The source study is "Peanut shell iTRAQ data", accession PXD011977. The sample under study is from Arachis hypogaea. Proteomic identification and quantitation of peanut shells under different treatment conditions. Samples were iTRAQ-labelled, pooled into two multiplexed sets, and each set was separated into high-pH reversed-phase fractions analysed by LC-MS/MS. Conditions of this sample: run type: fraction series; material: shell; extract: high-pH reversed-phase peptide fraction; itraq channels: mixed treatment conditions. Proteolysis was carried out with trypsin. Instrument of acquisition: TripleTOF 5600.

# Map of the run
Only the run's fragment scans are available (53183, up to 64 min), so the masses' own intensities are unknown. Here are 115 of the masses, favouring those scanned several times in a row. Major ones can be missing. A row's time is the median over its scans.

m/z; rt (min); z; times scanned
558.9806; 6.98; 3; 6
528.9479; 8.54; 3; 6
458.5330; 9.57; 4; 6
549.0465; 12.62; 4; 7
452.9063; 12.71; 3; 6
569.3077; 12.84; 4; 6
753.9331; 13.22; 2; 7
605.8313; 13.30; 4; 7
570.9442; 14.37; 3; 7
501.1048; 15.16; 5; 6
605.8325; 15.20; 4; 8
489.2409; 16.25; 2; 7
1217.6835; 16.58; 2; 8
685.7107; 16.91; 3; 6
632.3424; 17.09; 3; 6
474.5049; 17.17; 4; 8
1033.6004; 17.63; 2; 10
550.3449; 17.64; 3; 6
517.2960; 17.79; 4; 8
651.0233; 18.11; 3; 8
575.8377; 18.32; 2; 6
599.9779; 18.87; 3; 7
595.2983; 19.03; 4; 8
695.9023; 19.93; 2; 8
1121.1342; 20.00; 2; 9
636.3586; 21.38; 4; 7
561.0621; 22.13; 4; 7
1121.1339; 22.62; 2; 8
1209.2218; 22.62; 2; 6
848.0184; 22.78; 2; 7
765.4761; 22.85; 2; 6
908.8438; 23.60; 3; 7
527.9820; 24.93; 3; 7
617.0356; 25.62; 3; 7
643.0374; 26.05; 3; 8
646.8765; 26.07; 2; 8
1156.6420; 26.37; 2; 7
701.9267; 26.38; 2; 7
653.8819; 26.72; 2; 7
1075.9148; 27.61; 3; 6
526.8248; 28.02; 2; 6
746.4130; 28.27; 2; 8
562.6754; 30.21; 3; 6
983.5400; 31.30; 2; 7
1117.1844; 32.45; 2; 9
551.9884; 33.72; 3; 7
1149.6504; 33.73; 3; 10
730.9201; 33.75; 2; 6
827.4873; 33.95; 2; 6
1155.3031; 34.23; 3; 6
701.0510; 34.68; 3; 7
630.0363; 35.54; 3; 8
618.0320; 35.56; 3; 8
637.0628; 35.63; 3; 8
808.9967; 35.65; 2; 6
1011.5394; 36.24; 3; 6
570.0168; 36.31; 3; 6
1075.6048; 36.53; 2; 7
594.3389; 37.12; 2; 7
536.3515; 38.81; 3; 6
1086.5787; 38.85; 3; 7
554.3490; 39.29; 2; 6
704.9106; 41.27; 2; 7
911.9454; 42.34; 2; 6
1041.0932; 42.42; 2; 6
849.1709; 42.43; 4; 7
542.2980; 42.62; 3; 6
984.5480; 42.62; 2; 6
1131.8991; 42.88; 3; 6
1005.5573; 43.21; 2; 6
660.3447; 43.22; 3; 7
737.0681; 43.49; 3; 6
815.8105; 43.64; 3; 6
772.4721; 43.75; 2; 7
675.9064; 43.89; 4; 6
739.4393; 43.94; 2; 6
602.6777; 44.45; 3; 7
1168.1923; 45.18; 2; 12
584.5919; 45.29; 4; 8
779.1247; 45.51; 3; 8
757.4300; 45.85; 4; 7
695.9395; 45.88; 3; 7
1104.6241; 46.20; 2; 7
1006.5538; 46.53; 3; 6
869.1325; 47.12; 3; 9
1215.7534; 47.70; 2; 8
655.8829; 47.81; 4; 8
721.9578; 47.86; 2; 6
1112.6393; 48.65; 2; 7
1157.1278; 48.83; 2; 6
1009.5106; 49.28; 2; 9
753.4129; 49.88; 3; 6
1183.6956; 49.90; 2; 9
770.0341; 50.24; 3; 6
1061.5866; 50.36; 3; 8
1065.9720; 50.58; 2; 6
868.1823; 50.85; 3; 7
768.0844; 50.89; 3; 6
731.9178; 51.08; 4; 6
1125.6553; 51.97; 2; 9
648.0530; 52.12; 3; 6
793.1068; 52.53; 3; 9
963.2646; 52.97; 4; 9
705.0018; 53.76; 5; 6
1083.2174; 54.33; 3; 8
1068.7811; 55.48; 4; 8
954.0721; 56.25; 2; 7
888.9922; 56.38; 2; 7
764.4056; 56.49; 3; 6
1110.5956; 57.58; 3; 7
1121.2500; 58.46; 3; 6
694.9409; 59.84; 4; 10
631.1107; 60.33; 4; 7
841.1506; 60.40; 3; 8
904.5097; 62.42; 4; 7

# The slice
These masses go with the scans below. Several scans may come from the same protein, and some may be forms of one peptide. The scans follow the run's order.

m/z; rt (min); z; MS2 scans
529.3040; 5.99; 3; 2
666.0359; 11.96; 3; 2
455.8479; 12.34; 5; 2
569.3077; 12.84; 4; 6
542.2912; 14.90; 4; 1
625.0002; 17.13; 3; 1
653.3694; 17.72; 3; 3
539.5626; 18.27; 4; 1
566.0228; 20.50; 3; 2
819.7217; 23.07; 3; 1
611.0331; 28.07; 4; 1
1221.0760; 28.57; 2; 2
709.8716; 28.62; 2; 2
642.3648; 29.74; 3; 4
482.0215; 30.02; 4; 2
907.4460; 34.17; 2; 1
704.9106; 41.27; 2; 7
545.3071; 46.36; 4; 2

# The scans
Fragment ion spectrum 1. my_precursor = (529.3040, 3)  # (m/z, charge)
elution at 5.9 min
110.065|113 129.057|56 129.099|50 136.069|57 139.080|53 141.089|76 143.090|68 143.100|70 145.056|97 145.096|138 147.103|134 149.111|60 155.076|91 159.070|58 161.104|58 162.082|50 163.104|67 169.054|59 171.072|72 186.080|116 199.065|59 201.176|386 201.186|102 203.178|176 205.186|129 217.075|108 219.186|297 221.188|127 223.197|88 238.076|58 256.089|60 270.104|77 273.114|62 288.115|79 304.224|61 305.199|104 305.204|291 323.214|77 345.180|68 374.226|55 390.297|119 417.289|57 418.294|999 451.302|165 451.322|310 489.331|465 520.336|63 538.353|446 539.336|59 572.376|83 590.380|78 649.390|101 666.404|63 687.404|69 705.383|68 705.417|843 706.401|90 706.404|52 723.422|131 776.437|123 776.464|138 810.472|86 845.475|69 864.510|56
Top candidate: [iTRAQ8plex]-IATDASGQSK[iTRAQ8plex] (confident)
Protein: Polyadenylate-binding protein (Ahy_A06g030930, A0A445CXW8)
Explained peaks: 451.32: y1; 538.35: y2; 666.40: y3; 723.42: y4; 810.47: y5; 418.29: b1; 489.33: b2; 590.38: b3; 705.42: b4; 776.44: b5; 520.34: y2-H2O; 649.39: y3-NH3; 706.40: y4-NH3; 572.38: b3-H2O; 687.40: b4-H2O; 845.48: b6-H2O; 390.30: a1

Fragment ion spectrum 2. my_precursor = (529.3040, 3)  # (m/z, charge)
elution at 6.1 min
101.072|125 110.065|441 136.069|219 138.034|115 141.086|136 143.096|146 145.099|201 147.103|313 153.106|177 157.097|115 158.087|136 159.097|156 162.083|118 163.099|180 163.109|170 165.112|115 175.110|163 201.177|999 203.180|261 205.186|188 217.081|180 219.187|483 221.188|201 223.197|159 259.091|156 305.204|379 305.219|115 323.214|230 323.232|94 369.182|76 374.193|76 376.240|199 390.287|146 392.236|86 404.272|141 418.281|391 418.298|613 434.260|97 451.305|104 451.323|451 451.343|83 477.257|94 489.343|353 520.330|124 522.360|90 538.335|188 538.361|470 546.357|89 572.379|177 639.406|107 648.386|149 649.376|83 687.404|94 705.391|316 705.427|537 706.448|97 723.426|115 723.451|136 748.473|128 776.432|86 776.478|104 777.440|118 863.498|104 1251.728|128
Same precursor as scan 1 and at about the same time. The peaks in common include that scan's b1, b2, b5, y1, y2 and y4.
Top candidate: [iTRAQ8plex]-IATDASGQSK[iTRAQ8plex] (confident)
Protein: Polyadenylate-binding protein (Ahy_A06g030930, A0A445CXW8)
Explained peaks: 451.32: y1; 538.36: y2; 723.43: y4; 418.30: b1; 489.34: b2; 776.43: b5; 520.33: y2-H2O; 648.39: y3-H2O; 649.38: y3-NH3; 705.43: y4-H2O; 863.50: y6-H2O; 572.38: b3-H2O; 687.40: b4-H2O; 101.07: imm Q

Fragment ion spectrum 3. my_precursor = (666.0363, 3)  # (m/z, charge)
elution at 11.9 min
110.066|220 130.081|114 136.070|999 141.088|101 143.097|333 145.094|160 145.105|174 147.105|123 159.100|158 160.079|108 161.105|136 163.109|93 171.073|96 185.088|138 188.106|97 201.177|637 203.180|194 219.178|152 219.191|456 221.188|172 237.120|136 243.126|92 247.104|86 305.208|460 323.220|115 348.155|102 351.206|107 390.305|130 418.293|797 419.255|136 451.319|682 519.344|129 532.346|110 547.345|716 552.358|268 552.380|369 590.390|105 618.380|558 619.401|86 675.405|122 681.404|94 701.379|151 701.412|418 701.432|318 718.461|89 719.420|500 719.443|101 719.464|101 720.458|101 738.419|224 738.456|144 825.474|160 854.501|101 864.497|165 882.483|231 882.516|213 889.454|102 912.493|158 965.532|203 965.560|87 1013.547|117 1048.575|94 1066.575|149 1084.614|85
Top candidate: [iTRAQ8plex]-IEATYTTSSGETK[iTRAQ8plex] (confident)
Protein: 7-dehydrocholesterol reductase (Ahy_B04g068933, A0A444ZBB2)
Explained peaks: 451.32: y1; 552.36: y2; 681.40: y3; 738.42: y4; 825.47: y5; 912.49: y6; 1013.55: y7; 418.29: b1; 547.35: b2; 618.38: b3; 719.42: b4; 882.48: b5; 701.41: b4-H2O; 965.53: b6-H2O; 1066.58: b7-H2O; 390.31: a1; 519.34: a2; 590.39: a3

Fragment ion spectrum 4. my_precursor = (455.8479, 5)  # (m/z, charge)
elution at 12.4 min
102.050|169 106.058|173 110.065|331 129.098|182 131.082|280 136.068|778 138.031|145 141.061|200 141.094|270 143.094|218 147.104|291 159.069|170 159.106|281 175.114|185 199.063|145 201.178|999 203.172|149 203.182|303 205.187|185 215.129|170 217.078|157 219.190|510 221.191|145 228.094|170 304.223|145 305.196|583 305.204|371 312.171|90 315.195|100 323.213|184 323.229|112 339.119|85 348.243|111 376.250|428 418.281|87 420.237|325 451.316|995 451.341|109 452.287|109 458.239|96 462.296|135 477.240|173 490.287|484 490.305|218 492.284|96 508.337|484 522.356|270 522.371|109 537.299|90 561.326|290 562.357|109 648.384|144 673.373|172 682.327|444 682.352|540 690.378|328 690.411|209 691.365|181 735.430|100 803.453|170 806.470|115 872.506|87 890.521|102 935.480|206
Top candidate: [iTRAQ8plex]-ANAEISSESASVASGTGK[iTRAQ8plex] as its M+1 isotope (probable)
Protein: 26S proteasome non-ATPase regulatory subunit 1 homolog (Ahy_B03g062436, A0A444ZUD7)
Explained peaks: 451.32: y1; 508.34: y2; 305.20: y3++; 376.25: b1; 490.29: b2; 561.33: b3; 690.38: b4; 803.45: b5; 735.43: y5-H2O; 806.47: y6-H2O; 462.30: a2

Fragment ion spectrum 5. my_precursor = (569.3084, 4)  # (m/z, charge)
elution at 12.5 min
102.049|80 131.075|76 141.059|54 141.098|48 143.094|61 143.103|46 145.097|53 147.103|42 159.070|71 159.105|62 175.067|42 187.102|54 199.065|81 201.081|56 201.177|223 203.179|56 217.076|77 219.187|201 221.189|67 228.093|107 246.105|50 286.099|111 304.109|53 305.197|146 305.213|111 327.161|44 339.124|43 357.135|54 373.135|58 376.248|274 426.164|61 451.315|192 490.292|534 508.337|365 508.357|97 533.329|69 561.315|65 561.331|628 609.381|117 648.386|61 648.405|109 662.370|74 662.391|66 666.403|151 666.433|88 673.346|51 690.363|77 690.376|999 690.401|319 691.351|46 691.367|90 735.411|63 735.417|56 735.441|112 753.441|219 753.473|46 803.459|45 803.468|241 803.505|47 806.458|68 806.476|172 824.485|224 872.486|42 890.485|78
Top candidate: [iTRAQ8plex]-ANAEISSESASVASGTGK[iTRAQ8plex] (confident)
Protein: 26S proteasome non-ATPase regulatory subunit 1 homolog (Ahy_B03g062436, A0A444ZUD7)
Explained peaks: 451.32: y1; 508.34: y2; 609.38: y3; 305.20: y3++; 666.40: y4; 753.44: y5; 824.49: y6; 376.25: b1; 490.29: b2; 561.33: b3; 690.38: b4; 803.46: b5; 890.49: b6; 648.41: y4-H2O; 735.44: y5-H2O; 806.48: y6-H2O; 673.35: b4-NH3; 872.49: b6-H2O; 533.33: a3; 305.21: tag ion

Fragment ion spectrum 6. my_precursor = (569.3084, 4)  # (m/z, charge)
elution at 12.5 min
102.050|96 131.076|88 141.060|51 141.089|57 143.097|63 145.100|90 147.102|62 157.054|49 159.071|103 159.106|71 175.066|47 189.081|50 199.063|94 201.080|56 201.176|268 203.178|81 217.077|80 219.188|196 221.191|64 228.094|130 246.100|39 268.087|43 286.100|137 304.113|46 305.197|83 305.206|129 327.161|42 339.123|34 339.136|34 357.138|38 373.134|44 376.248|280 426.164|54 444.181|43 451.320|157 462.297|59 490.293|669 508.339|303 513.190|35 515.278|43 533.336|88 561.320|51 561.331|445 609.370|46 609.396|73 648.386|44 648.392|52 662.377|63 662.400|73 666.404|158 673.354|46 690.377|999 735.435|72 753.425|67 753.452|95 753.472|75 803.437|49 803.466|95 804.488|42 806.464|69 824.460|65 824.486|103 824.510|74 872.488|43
The same precursor as scan 5 and at about the same time. Shared peaks include scan 5's b4, b5, y1, y2, y3++, y4, y5 and y6.
Top candidate: [iTRAQ8plex]-ANAEISSESASVASGTGK[iTRAQ8plex] (confident)
Protein: 26S proteasome non-ATPase regulatory subunit 1 homolog (Ahy_B03g062436, A0A444ZUD7)
Explained peaks: 451.32: y1; 508.34: y2; 609.40: y3; 305.20: y3++; 666.40: y4; 753.45: y5; 824.49: y6; 376.25: b1; 490.29: b2; 561.33: b3; 690.38: b4; 803.47: b5; 648.39: y4-H2O; 735.44: y5-H2O; 806.46: y6-H2O; 673.35: b4-NH3; 872.49: b6-H2O; 462.30: a2; 533.34: a3; 662.38: a4; 304.11: internal SSE

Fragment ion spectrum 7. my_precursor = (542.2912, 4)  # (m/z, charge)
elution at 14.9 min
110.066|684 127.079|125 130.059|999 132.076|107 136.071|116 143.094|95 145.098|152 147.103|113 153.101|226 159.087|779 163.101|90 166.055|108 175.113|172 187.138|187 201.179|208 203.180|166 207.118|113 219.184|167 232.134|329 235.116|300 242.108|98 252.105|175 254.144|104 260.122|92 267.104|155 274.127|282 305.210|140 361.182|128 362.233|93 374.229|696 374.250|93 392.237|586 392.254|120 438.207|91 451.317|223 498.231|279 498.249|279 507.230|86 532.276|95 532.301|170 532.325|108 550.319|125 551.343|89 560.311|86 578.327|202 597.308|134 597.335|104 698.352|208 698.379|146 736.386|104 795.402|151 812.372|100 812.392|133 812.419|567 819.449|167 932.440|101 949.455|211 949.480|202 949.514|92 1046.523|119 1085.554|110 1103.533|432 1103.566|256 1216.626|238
Top candidate: [iTRAQ8plex]-SWTGTIIGPHNTVHEGR (confident)
Protein: UBC core domain-containing protein (Ahy_A02g005656, A0A445E7J6)
Explained peaks: 361.18: y3; 498.25: y4; 597.31: y5; 698.35: y6; 812.39: y7; 949.46: y8; 1046.52: y9; 1103.53: y10; 1216.63: y11; 392.24: b1; 578.33: b2; 736.39: b4; 932.44: y8-NH3; 560.31: b2-H2O; 550.32: a2; 260.12: internal TGT; 305.21: tag ion

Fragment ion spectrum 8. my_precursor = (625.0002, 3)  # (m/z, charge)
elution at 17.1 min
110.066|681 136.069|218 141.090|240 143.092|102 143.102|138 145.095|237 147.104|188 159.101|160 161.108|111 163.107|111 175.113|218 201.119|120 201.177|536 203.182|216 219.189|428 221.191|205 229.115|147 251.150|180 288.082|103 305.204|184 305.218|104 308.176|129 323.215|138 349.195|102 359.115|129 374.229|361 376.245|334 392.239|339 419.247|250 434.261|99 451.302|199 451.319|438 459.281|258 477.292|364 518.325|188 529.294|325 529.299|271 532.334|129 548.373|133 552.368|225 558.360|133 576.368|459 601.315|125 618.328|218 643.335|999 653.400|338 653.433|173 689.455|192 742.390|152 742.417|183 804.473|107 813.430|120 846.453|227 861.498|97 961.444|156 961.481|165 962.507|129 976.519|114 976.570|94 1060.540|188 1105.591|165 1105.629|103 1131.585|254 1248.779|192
Top candidate: [iTRAQ8plex]-SHNVAVDIDQDLSR (confident)
Protein: t-SNARE coiled-coil homology domain-containing protein (Ahy_B10g100401, A0A444WWP0)
Explained peaks: 618.33: y5; 961.44: y8; 1060.54: y9; 1131.59: y10; 392.24: b1; 529.30: b2; 643.34: b3; 742.42: b4
Apparently also in the isolation window: [iTRAQ8plex]-ATVIDGDELTTK[iTRAQ8plex] [z=3] - 451.32: y1; 477.29: b2; 552.37: y2; 576.37: b3; 804.47: b5; 861.50: b6; 976.52: b7

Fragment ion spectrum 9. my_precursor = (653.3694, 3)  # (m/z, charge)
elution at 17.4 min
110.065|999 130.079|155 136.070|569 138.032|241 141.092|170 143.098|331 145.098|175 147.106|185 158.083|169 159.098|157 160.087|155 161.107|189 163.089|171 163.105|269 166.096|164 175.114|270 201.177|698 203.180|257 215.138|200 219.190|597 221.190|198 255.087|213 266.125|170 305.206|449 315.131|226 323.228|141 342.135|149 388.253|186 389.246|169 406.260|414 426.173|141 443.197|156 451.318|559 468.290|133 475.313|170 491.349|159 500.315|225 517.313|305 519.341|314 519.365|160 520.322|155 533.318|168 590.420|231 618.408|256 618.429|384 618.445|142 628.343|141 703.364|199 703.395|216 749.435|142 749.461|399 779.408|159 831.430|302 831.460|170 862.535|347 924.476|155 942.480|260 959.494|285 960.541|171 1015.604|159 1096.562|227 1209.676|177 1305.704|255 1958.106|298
Top candidate: [iTRAQ8plex]-TLVMLHQQGEQITR (confident)
Protein: t-SNARE coiled-coil homology domain-containing protein (Ahy_B10g100401, A0A444WWP0)
Explained peaks: 389.25: y3; 517.31: y4; 703.36: y6; 831.43: y7; 959.49: y8; 1096.56: y9; 406.26: b1; 519.34: b2; 618.41: b3; 749.46: b4; 862.54: b5; 628.34: y5-H2O; 942.48: y8-NH3; 491.35: a2; 590.42: a3; 315.13: internal QGE

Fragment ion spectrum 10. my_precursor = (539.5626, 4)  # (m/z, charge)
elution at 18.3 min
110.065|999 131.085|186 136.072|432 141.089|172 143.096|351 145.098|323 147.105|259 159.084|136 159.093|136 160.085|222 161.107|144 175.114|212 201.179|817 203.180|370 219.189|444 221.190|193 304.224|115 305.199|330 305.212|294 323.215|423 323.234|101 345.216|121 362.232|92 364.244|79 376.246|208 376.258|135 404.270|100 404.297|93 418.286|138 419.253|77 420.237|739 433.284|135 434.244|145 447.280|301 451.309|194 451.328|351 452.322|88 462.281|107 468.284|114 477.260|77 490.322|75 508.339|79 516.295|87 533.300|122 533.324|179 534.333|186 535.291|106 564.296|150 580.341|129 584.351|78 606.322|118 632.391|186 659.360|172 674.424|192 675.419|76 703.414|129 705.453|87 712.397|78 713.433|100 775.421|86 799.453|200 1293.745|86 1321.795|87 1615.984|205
Top candidate: [iTRAQ8plex]-AAIGGPFHLINHDGK[iTRAQ8plex] (probable)
Protein: Thioredoxin domain-containing protein (Ahy_A04g019121, A0A445DFB3)
Explained peaks: 451.31: y1; 508.34: y2; 376.25: b1; 447.28: b2; 674.42: b5; 490.32: y2-H2O; 606.32: y3-NH3; 632.39: b10-H2O++; 535.29: parent-NH3++++; 305.21: tag ion

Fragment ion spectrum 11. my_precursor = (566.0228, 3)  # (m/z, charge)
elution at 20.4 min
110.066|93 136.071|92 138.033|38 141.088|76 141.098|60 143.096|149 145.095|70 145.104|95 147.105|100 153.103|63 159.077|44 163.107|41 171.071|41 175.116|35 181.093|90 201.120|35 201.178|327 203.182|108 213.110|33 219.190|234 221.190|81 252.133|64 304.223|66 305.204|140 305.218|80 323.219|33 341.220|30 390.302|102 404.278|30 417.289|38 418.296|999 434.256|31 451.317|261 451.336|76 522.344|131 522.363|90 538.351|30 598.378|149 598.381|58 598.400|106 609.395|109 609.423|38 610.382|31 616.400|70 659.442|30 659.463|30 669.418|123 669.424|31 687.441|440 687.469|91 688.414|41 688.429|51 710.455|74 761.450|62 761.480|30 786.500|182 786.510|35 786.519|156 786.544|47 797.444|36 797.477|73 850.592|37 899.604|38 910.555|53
Top candidate: [iTRAQ8plex]-LPTAVLSTSAK[iTRAQ8plex] (confident)
Protein: 26S proteasome non-ATPase regulatory subunit 1 homolog (Ahy_B03g062436, A0A444ZUD7)
Explained peaks: 451.32: y1; 522.36: y2; 609.40: y3; 305.20: y3++; 797.48: y5; 910.56: y6; 418.30: b1; 616.40: b3; 687.44: b4; 786.50: b5; 899.60: b6; 598.38: b3-H2O; 669.42: b4-H2O; 390.30: a1; 659.44: a4

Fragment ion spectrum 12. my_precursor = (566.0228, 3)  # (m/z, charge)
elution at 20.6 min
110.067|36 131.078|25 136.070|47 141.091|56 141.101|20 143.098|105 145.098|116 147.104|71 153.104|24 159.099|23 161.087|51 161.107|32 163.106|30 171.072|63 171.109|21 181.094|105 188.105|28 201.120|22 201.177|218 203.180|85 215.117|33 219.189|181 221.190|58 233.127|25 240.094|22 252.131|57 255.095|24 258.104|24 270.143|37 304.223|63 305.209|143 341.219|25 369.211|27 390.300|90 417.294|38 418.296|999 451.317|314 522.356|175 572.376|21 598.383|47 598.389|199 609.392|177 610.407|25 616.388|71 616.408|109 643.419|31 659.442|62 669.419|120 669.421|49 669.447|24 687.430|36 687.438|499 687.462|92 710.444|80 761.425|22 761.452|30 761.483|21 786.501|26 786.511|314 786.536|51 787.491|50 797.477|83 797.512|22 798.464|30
Same precursor as scan 11 and at about the same time. Recurring here: scan 11's b1, b3, b4, b5, y1, y2, y3 and y5.
Top candidate: [iTRAQ8plex]-LPTAVLSTSAK[iTRAQ8plex] (confident)
Protein: 26S proteasome non-ATPase regulatory subunit 1 homolog (Ahy_B03g062436, A0A444ZUD7)
Explained peaks: 451.32: y1; 522.36: y2; 609.39: y3; 710.44: y4; 797.48: y5; 418.30: b1; 616.39: b3; 687.44: b4; 786.50: b5; 598.39: b3-H2O; 669.42: b4-H2O; 390.30: a1; 659.44: a4; 270.14: internal PTA; 369.21: internal PTAV

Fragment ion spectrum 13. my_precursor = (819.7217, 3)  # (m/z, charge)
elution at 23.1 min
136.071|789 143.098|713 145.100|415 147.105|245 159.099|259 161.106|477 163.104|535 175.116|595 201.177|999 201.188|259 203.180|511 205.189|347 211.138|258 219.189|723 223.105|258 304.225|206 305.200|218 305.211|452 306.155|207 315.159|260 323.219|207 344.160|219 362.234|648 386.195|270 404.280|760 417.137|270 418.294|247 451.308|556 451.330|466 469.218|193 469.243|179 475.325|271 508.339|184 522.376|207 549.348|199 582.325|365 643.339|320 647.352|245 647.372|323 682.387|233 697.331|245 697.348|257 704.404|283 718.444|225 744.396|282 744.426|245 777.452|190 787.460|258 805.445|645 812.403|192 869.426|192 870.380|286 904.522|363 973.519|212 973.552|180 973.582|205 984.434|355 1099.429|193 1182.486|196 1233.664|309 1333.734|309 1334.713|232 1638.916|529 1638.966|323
Top candidate: [iTRAQ8plex]-GIGDGTVSYGM[Oxidation]DDGDDIYMR (confident)
Protein: UBC core domain-containing protein (Ahy_A02g005656, A0A445E7J6)
Explained peaks: 175.12: y1; 306.16: y2; 469.22: y3; 697.33: y5; 1099.43: y9; 362.23: b1; 475.33: b2; 647.37: b4; 805.45: b6; 904.52: b7; 973.52: b8-H2O; 305.21: tag ion

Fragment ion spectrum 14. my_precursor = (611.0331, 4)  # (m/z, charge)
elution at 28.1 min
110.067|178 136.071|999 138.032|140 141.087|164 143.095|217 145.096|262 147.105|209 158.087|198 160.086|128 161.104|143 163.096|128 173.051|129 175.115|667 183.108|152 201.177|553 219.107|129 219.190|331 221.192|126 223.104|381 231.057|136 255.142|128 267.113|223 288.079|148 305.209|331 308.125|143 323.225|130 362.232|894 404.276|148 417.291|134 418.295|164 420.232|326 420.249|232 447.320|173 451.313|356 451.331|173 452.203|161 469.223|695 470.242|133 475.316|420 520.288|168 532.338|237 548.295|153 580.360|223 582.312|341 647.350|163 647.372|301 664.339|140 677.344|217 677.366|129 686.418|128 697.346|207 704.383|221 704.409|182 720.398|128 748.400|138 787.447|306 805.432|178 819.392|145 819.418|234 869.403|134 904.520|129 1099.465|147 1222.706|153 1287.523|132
Against scan 13, this peptide measures about 16.04 Da lighter. Shared peaks include that scan's b1, b2, b4, b6, b7, y3 and y5.
Top candidate: [iTRAQ8plex]-GIGDGTVSYGMDDGDDIYMR (confident)
Protein: UBC core domain-containing protein (Ahy_A02g005656, A0A445E7J6)
Explained peaks: 469.22: y3; 582.31: y4; 697.35: y5; 1287.52: y11; 362.23: b1; 475.32: b2; 532.34: b3; 647.37: b4; 704.38: b5; 805.43: b6; 904.52: b7; 452.20: y3-NH3; 447.32: a2; 308.13: internal SYG

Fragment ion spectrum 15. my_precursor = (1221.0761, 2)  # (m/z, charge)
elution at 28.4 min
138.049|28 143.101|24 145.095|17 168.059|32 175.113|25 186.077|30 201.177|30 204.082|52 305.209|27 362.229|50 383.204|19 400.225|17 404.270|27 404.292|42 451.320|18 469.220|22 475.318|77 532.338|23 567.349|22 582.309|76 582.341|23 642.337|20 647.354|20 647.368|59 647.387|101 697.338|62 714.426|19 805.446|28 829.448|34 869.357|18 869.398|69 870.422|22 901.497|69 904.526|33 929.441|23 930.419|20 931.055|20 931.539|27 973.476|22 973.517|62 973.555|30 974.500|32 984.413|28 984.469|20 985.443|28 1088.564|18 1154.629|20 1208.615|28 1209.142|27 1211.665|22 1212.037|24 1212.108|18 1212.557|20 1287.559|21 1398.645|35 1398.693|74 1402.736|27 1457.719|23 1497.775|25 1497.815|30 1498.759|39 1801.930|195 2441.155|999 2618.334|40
Same neutral mass as scan 14, at another charge and at about the same time. Shared peaks include that scan's b1, b2, b3, b4, b6, y3, y4 and y5.
Top candidate: [iTRAQ8plex]-GIGDGTVSYGMDDGDDIYMR (confident)
Protein: UBC core domain-containing protein (Ahy_A02g005656, A0A445E7J6)
Explained peaks: 469.22: y3; 582.31: y4; 697.34: y5; 869.40: y7; 984.41: y8; 869.36: y15++; 362.23: b1; 475.32: b2; 532.34: b3; 647.37: b4; 805.45: b6; 973.52: b8-H2O; 1212.04: parent-H2O++; 1212.56: parent-NH3++

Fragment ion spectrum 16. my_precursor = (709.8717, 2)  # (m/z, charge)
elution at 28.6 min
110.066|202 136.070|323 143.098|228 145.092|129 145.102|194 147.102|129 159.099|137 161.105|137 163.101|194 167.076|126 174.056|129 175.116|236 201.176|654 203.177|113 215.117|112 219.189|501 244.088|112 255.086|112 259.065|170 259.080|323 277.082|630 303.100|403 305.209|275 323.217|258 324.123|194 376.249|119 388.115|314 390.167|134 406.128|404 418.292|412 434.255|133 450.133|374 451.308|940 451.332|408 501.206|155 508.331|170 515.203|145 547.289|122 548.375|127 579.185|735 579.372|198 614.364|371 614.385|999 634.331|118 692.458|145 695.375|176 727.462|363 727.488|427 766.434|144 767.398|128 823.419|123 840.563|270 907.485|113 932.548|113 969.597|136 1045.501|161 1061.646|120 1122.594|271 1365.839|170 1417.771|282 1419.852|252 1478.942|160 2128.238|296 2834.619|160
Top candidate: [Acetyl]-MEM[Oxidation]ELIYK[iTRAQ8plex] (confident)
Protein: BAHD acyltransferase (Ahy_B03g061847, A0A444ZS56)
Explained peaks: 614.39: y2; 727.46: y3; 840.56: y4; 969.60: y5; 174.06: b1; 303.10: b2; 450.13: b3; 579.19: b4; 388.12: internal EM[Oxidation]E-H2O; 390.17: internal M[Oxidation]EL; 406.13: internal EM[Oxidation]E

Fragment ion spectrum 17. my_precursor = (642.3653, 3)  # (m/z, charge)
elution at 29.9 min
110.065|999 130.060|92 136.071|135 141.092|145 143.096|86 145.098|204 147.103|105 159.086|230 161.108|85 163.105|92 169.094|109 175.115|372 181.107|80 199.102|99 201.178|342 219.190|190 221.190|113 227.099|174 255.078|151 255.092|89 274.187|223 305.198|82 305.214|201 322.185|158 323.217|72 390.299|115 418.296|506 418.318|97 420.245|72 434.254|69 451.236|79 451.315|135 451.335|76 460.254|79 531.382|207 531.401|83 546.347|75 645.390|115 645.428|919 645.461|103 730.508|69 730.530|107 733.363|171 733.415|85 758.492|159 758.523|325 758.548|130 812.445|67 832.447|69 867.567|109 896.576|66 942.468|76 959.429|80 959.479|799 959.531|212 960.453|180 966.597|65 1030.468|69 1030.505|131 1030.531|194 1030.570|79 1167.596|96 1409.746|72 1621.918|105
Top candidate: [iTRAQ8plex]-ILNLHAPEWSGEVR (confident)
Protein: DNA repair RAD52-like protein (Ahy_A03g015877, A0A445E1Q3)
Explained peaks: 274.19: y2; 460.25: y4; 733.36: y6; 1030.51: y9; 418.30: b1; 531.38: b2; 645.43: b3; 758.52: b4; 966.60: b6; 733.42: b10++; 390.30: a1; 305.21: tag ion

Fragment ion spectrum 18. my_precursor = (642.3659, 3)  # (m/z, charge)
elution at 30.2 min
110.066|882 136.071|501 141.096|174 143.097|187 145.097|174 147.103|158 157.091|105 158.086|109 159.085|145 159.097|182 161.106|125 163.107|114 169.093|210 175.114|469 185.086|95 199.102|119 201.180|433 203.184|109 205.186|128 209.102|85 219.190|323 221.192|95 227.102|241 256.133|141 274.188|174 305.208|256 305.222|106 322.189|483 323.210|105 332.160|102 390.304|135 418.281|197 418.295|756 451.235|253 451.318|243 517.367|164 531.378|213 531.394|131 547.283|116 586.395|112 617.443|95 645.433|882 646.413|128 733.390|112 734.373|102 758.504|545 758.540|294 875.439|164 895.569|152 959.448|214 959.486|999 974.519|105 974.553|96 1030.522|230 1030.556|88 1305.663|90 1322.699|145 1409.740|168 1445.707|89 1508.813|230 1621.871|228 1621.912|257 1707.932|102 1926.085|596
Same precursor as scan 17 and at about the same time. The peaks in common include that scan's b1, b2, b3 and y2.
Top candidate: [iTRAQ8plex]-ILNLHAPEWSGEVR (confident)
Protein: DNA repair RAD52-like protein (Ahy_A03g015877, A0A445E1Q3)
Explained peaks: 274.19: y2; 547.28: y5; 959.45: y8; 418.30: b1; 531.38: b2; 645.43: b3; 758.50: b4; 895.57: b5; 390.30: a1; 322.19: internal LHA

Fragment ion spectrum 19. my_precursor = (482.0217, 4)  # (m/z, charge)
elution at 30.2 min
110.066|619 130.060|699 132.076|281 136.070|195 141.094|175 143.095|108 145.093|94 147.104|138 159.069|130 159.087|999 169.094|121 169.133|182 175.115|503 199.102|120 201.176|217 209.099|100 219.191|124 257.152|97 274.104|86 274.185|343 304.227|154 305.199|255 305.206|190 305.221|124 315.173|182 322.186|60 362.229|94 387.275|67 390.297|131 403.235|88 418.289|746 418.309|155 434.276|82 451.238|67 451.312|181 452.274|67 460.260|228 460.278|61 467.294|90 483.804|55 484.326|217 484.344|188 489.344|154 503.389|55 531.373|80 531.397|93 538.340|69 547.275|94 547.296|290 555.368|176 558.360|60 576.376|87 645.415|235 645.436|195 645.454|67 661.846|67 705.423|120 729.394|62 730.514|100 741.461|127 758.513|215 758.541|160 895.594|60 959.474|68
The same neutral mass as scan 17, in a different charge state and at about the same time. The peaks in common include scan 17's b1, b2, b3, b4, y2 and y4.
Top candidate: [iTRAQ8plex]-ILNLHAPEWSGEVR (confident)
Protein: DNA repair RAD52-like protein (Ahy_A03g015877, A0A445E1Q3)
Explained peaks: 175.12: y1; 274.19: y2; 403.24: y3; 460.26: y4; 547.28: y5; 959.47: y8; 418.29: b1; 531.37: b2; 645.42: b3; 758.51: b4; 483.80: b6++; 390.30: a1; 503.39: a2; 730.51: a4; 274.10: internal SGE; 322.19: internal LHA

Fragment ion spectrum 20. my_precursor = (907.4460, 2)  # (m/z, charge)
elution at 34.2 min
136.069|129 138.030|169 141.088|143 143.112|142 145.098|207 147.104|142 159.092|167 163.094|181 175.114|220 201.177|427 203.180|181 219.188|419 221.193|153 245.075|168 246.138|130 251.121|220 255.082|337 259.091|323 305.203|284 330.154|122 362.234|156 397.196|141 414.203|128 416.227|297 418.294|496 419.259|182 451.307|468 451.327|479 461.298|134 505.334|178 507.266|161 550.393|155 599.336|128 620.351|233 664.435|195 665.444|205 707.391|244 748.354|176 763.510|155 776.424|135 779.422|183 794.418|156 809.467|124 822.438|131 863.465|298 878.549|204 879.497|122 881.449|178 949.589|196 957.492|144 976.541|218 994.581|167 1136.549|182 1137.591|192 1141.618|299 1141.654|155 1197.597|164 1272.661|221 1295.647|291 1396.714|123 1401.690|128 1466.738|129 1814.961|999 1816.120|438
Top candidate: no reliable match

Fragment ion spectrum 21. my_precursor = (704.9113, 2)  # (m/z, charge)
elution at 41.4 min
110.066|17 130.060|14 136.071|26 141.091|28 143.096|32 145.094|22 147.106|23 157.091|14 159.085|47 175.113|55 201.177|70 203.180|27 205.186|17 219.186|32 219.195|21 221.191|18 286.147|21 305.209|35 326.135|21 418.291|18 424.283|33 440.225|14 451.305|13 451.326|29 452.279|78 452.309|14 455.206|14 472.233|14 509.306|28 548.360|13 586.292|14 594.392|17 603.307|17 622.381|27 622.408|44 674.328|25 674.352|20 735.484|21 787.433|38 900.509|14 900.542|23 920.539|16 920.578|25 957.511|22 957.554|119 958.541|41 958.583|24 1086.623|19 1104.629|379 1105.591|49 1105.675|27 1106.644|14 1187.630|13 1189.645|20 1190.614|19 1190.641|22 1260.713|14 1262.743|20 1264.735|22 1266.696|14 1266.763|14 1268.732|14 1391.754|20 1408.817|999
Top candidate: [iTRAQ8plex]-FGLLANWQR (probable)
Protein: UBC core domain-containing protein (Ahy_A02g005656, A0A445E7J6)
Explained peaks: 603.31: y4; 674.33: y5; 787.43: y6; 900.51: y7; 957.51: y8; 452.28: b1; 509.31: b2; 622.38: b3; 735.48: b4; 920.54: b6; 1106.64: b7; 286.15: y2-NH3; 472.23: y3-NH3; 424.28: a1; 594.39: a3

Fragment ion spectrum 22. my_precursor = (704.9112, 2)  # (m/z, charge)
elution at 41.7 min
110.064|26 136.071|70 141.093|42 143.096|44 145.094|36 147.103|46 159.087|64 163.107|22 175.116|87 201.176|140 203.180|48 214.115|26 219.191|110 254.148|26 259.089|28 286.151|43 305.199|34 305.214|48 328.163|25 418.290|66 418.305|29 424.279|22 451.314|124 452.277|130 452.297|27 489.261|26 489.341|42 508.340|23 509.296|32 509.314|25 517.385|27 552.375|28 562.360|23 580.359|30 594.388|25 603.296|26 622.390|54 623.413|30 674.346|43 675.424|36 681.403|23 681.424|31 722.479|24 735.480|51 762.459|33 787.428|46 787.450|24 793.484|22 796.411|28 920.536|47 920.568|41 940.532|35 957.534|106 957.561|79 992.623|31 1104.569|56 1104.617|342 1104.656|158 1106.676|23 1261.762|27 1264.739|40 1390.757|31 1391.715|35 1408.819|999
The same precursor as scan 21 and at about the same time. Shared peaks include scan 21's b1, b2, b3, b4, b6, y4 and y6.
Top candidate: [iTRAQ8plex]-FGLLANWQR (confident)
Protein: UBC core domain-containing protein (Ahy_A02g005656, A0A445E7J6)
Explained peaks: 175.12: y1; 489.26: y3; 603.30: y4; 674.35: y5; 787.43: y6; 957.53: y8; 452.28: b1; 509.30: b2; 622.39: b3; 735.48: b4; 920.54: b6; 286.15: y2-NH3; 424.28: a1; 594.39: a3; 305.21: tag ion

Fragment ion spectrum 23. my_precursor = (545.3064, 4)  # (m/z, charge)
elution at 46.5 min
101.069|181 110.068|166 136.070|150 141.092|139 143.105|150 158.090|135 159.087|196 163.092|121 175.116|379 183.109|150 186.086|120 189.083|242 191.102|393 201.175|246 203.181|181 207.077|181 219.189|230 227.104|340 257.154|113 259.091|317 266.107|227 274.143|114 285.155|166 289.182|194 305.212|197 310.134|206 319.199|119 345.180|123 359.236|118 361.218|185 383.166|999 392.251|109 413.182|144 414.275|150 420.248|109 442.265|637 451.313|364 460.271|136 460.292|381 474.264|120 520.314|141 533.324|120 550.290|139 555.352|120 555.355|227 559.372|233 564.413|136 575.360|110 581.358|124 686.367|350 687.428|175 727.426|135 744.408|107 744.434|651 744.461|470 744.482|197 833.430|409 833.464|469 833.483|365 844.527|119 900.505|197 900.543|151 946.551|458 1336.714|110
Top candidate: [iTRAQ8plex]-HLYDLFNQVGQVVSVR (confident)
Protein: Polyadenylate-binding protein (Ahy_A06g030930, A0A445CXW8)
Explained peaks: 175.12: y1; 361.22: y3; 460.29: y4; 687.43: y6; 744.43: y7; 442.27: b1; 555.36: b2; 833.43: b4; 158.09: y1-NH3; 900.51: b13-H2O++; 414.28: a1; 285.16: internal QVG; 305.21: tag ion

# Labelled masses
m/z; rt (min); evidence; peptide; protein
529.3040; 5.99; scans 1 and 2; [iTRAQ8plex]-IATDASGQSK[iTRAQ8plex]; Polyadenylate-binding protein (A0A445CXW8)
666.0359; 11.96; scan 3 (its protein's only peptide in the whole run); [iTRAQ8plex]-IEATYTTSSGETK[iTRAQ8plex]; 7-dehydrocholesterol reductase (A0A444ZBB2) (rests on one peptide)
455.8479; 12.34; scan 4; [iTRAQ8plex]-ANAEISSESASVASGTGK[iTRAQ8plex] as its M+1 isotope; 26S proteasome non-ATPase regulatory subunit 1 homolog (A0A444ZUD7)
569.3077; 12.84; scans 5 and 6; [iTRAQ8plex]-ANAEISSESASVASGTGK[iTRAQ8plex]; 26S proteasome non-ATPase regulatory subunit 1 homolog (A0A444ZUD7)
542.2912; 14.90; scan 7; [iTRAQ8plex]-SWTGTIIGPHNTVHEGR; UBC core domain-containing protein (A0A445E7J6)
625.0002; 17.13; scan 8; [iTRAQ8plex]-SHNVAVDIDQDLSR; t-SNARE coiled-coil homology domain-containing protein (A0A444WWP0)
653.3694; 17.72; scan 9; [iTRAQ8plex]-TLVMLHQQGEQITR; t-SNARE coiled-coil homology domain-containing protein (A0A444WWP0)
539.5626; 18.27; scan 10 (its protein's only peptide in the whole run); [iTRAQ8plex]-AAIGGPFHLINHDGK[iTRAQ8plex]; Thioredoxin domain-containing protein (A0A445DFB3) (rests on one peptide)
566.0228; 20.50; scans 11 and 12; [iTRAQ8plex]-LPTAVLSTSAK[iTRAQ8plex]; 26S proteasome non-ATPase regulatory subunit 1 homolog (A0A444ZUD7)
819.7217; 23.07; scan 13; [iTRAQ8plex]-GIGDGTVSYGM[Oxidation]DDGDDIYMR; UBC core domain-containing protein (A0A445E7J6)
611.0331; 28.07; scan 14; [iTRAQ8plex]-GIGDGTVSYGMDDGDDIYMR; UBC core domain-containing protein (A0A445E7J6)
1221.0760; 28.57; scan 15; [iTRAQ8plex]-GIGDGTVSYGMDDGDDIYMR; UBC core domain-containing protein (A0A445E7J6)
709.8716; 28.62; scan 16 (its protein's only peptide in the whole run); [Acetyl]-MEM[Oxidation]ELIYK[iTRAQ8plex]; BAHD acyltransferase (A0A444ZS56) (rests on one peptide)
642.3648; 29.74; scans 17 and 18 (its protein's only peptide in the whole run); [iTRAQ8plex]-ILNLHAPEWSGEVR; DNA repair RAD52-like protein (A0A445E1Q3) (rests on one peptide)
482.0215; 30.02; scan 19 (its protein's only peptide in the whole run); [iTRAQ8plex]-ILNLHAPEWSGEVR; DNA repair RAD52-like protein (A0A445E1Q3) (rests on one peptide)
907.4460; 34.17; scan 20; no label; -
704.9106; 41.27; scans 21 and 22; [iTRAQ8plex]-FGLLANWQR; UBC core domain-containing protein (A0A445E7J6)
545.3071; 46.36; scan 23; [iTRAQ8plex]-HLYDLFNQVGQVVSVR; Polyadenylate-binding protein (A0A445CXW8)

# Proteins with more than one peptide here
- Scans 1, 2 and 23: 2 peptides of Polyadenylate-binding protein (Ahy_A06g030930, A0A445CXW8). These scans cover residues 57-72 and 161-170 of its 659 residues.
- Scans 4, 5, 6, 11 and 12: 2 peptides of 26S proteasome non-ATPase regulatory subunit 1 homolog (Ahy_B03g062436, A0A444ZUD7). These scans cover residues 867-877 and 890-907 of its 1027 residues.
- Scans 7, 13, 14, 15, 21 and 22: 3 peptides of UBC core domain-containing protein (Ahy_A02g005656, A0A445E7J6). These scans cover residues 28-64 and 106-114 of its 146 residues.
- Scans 8 and 9: 2 peptides of t-SNARE coiled-coil homology domain-containing protein (Ahy_B10g100401, A0A444WWP0). These scans cover residues 137-164 of its 325 residues.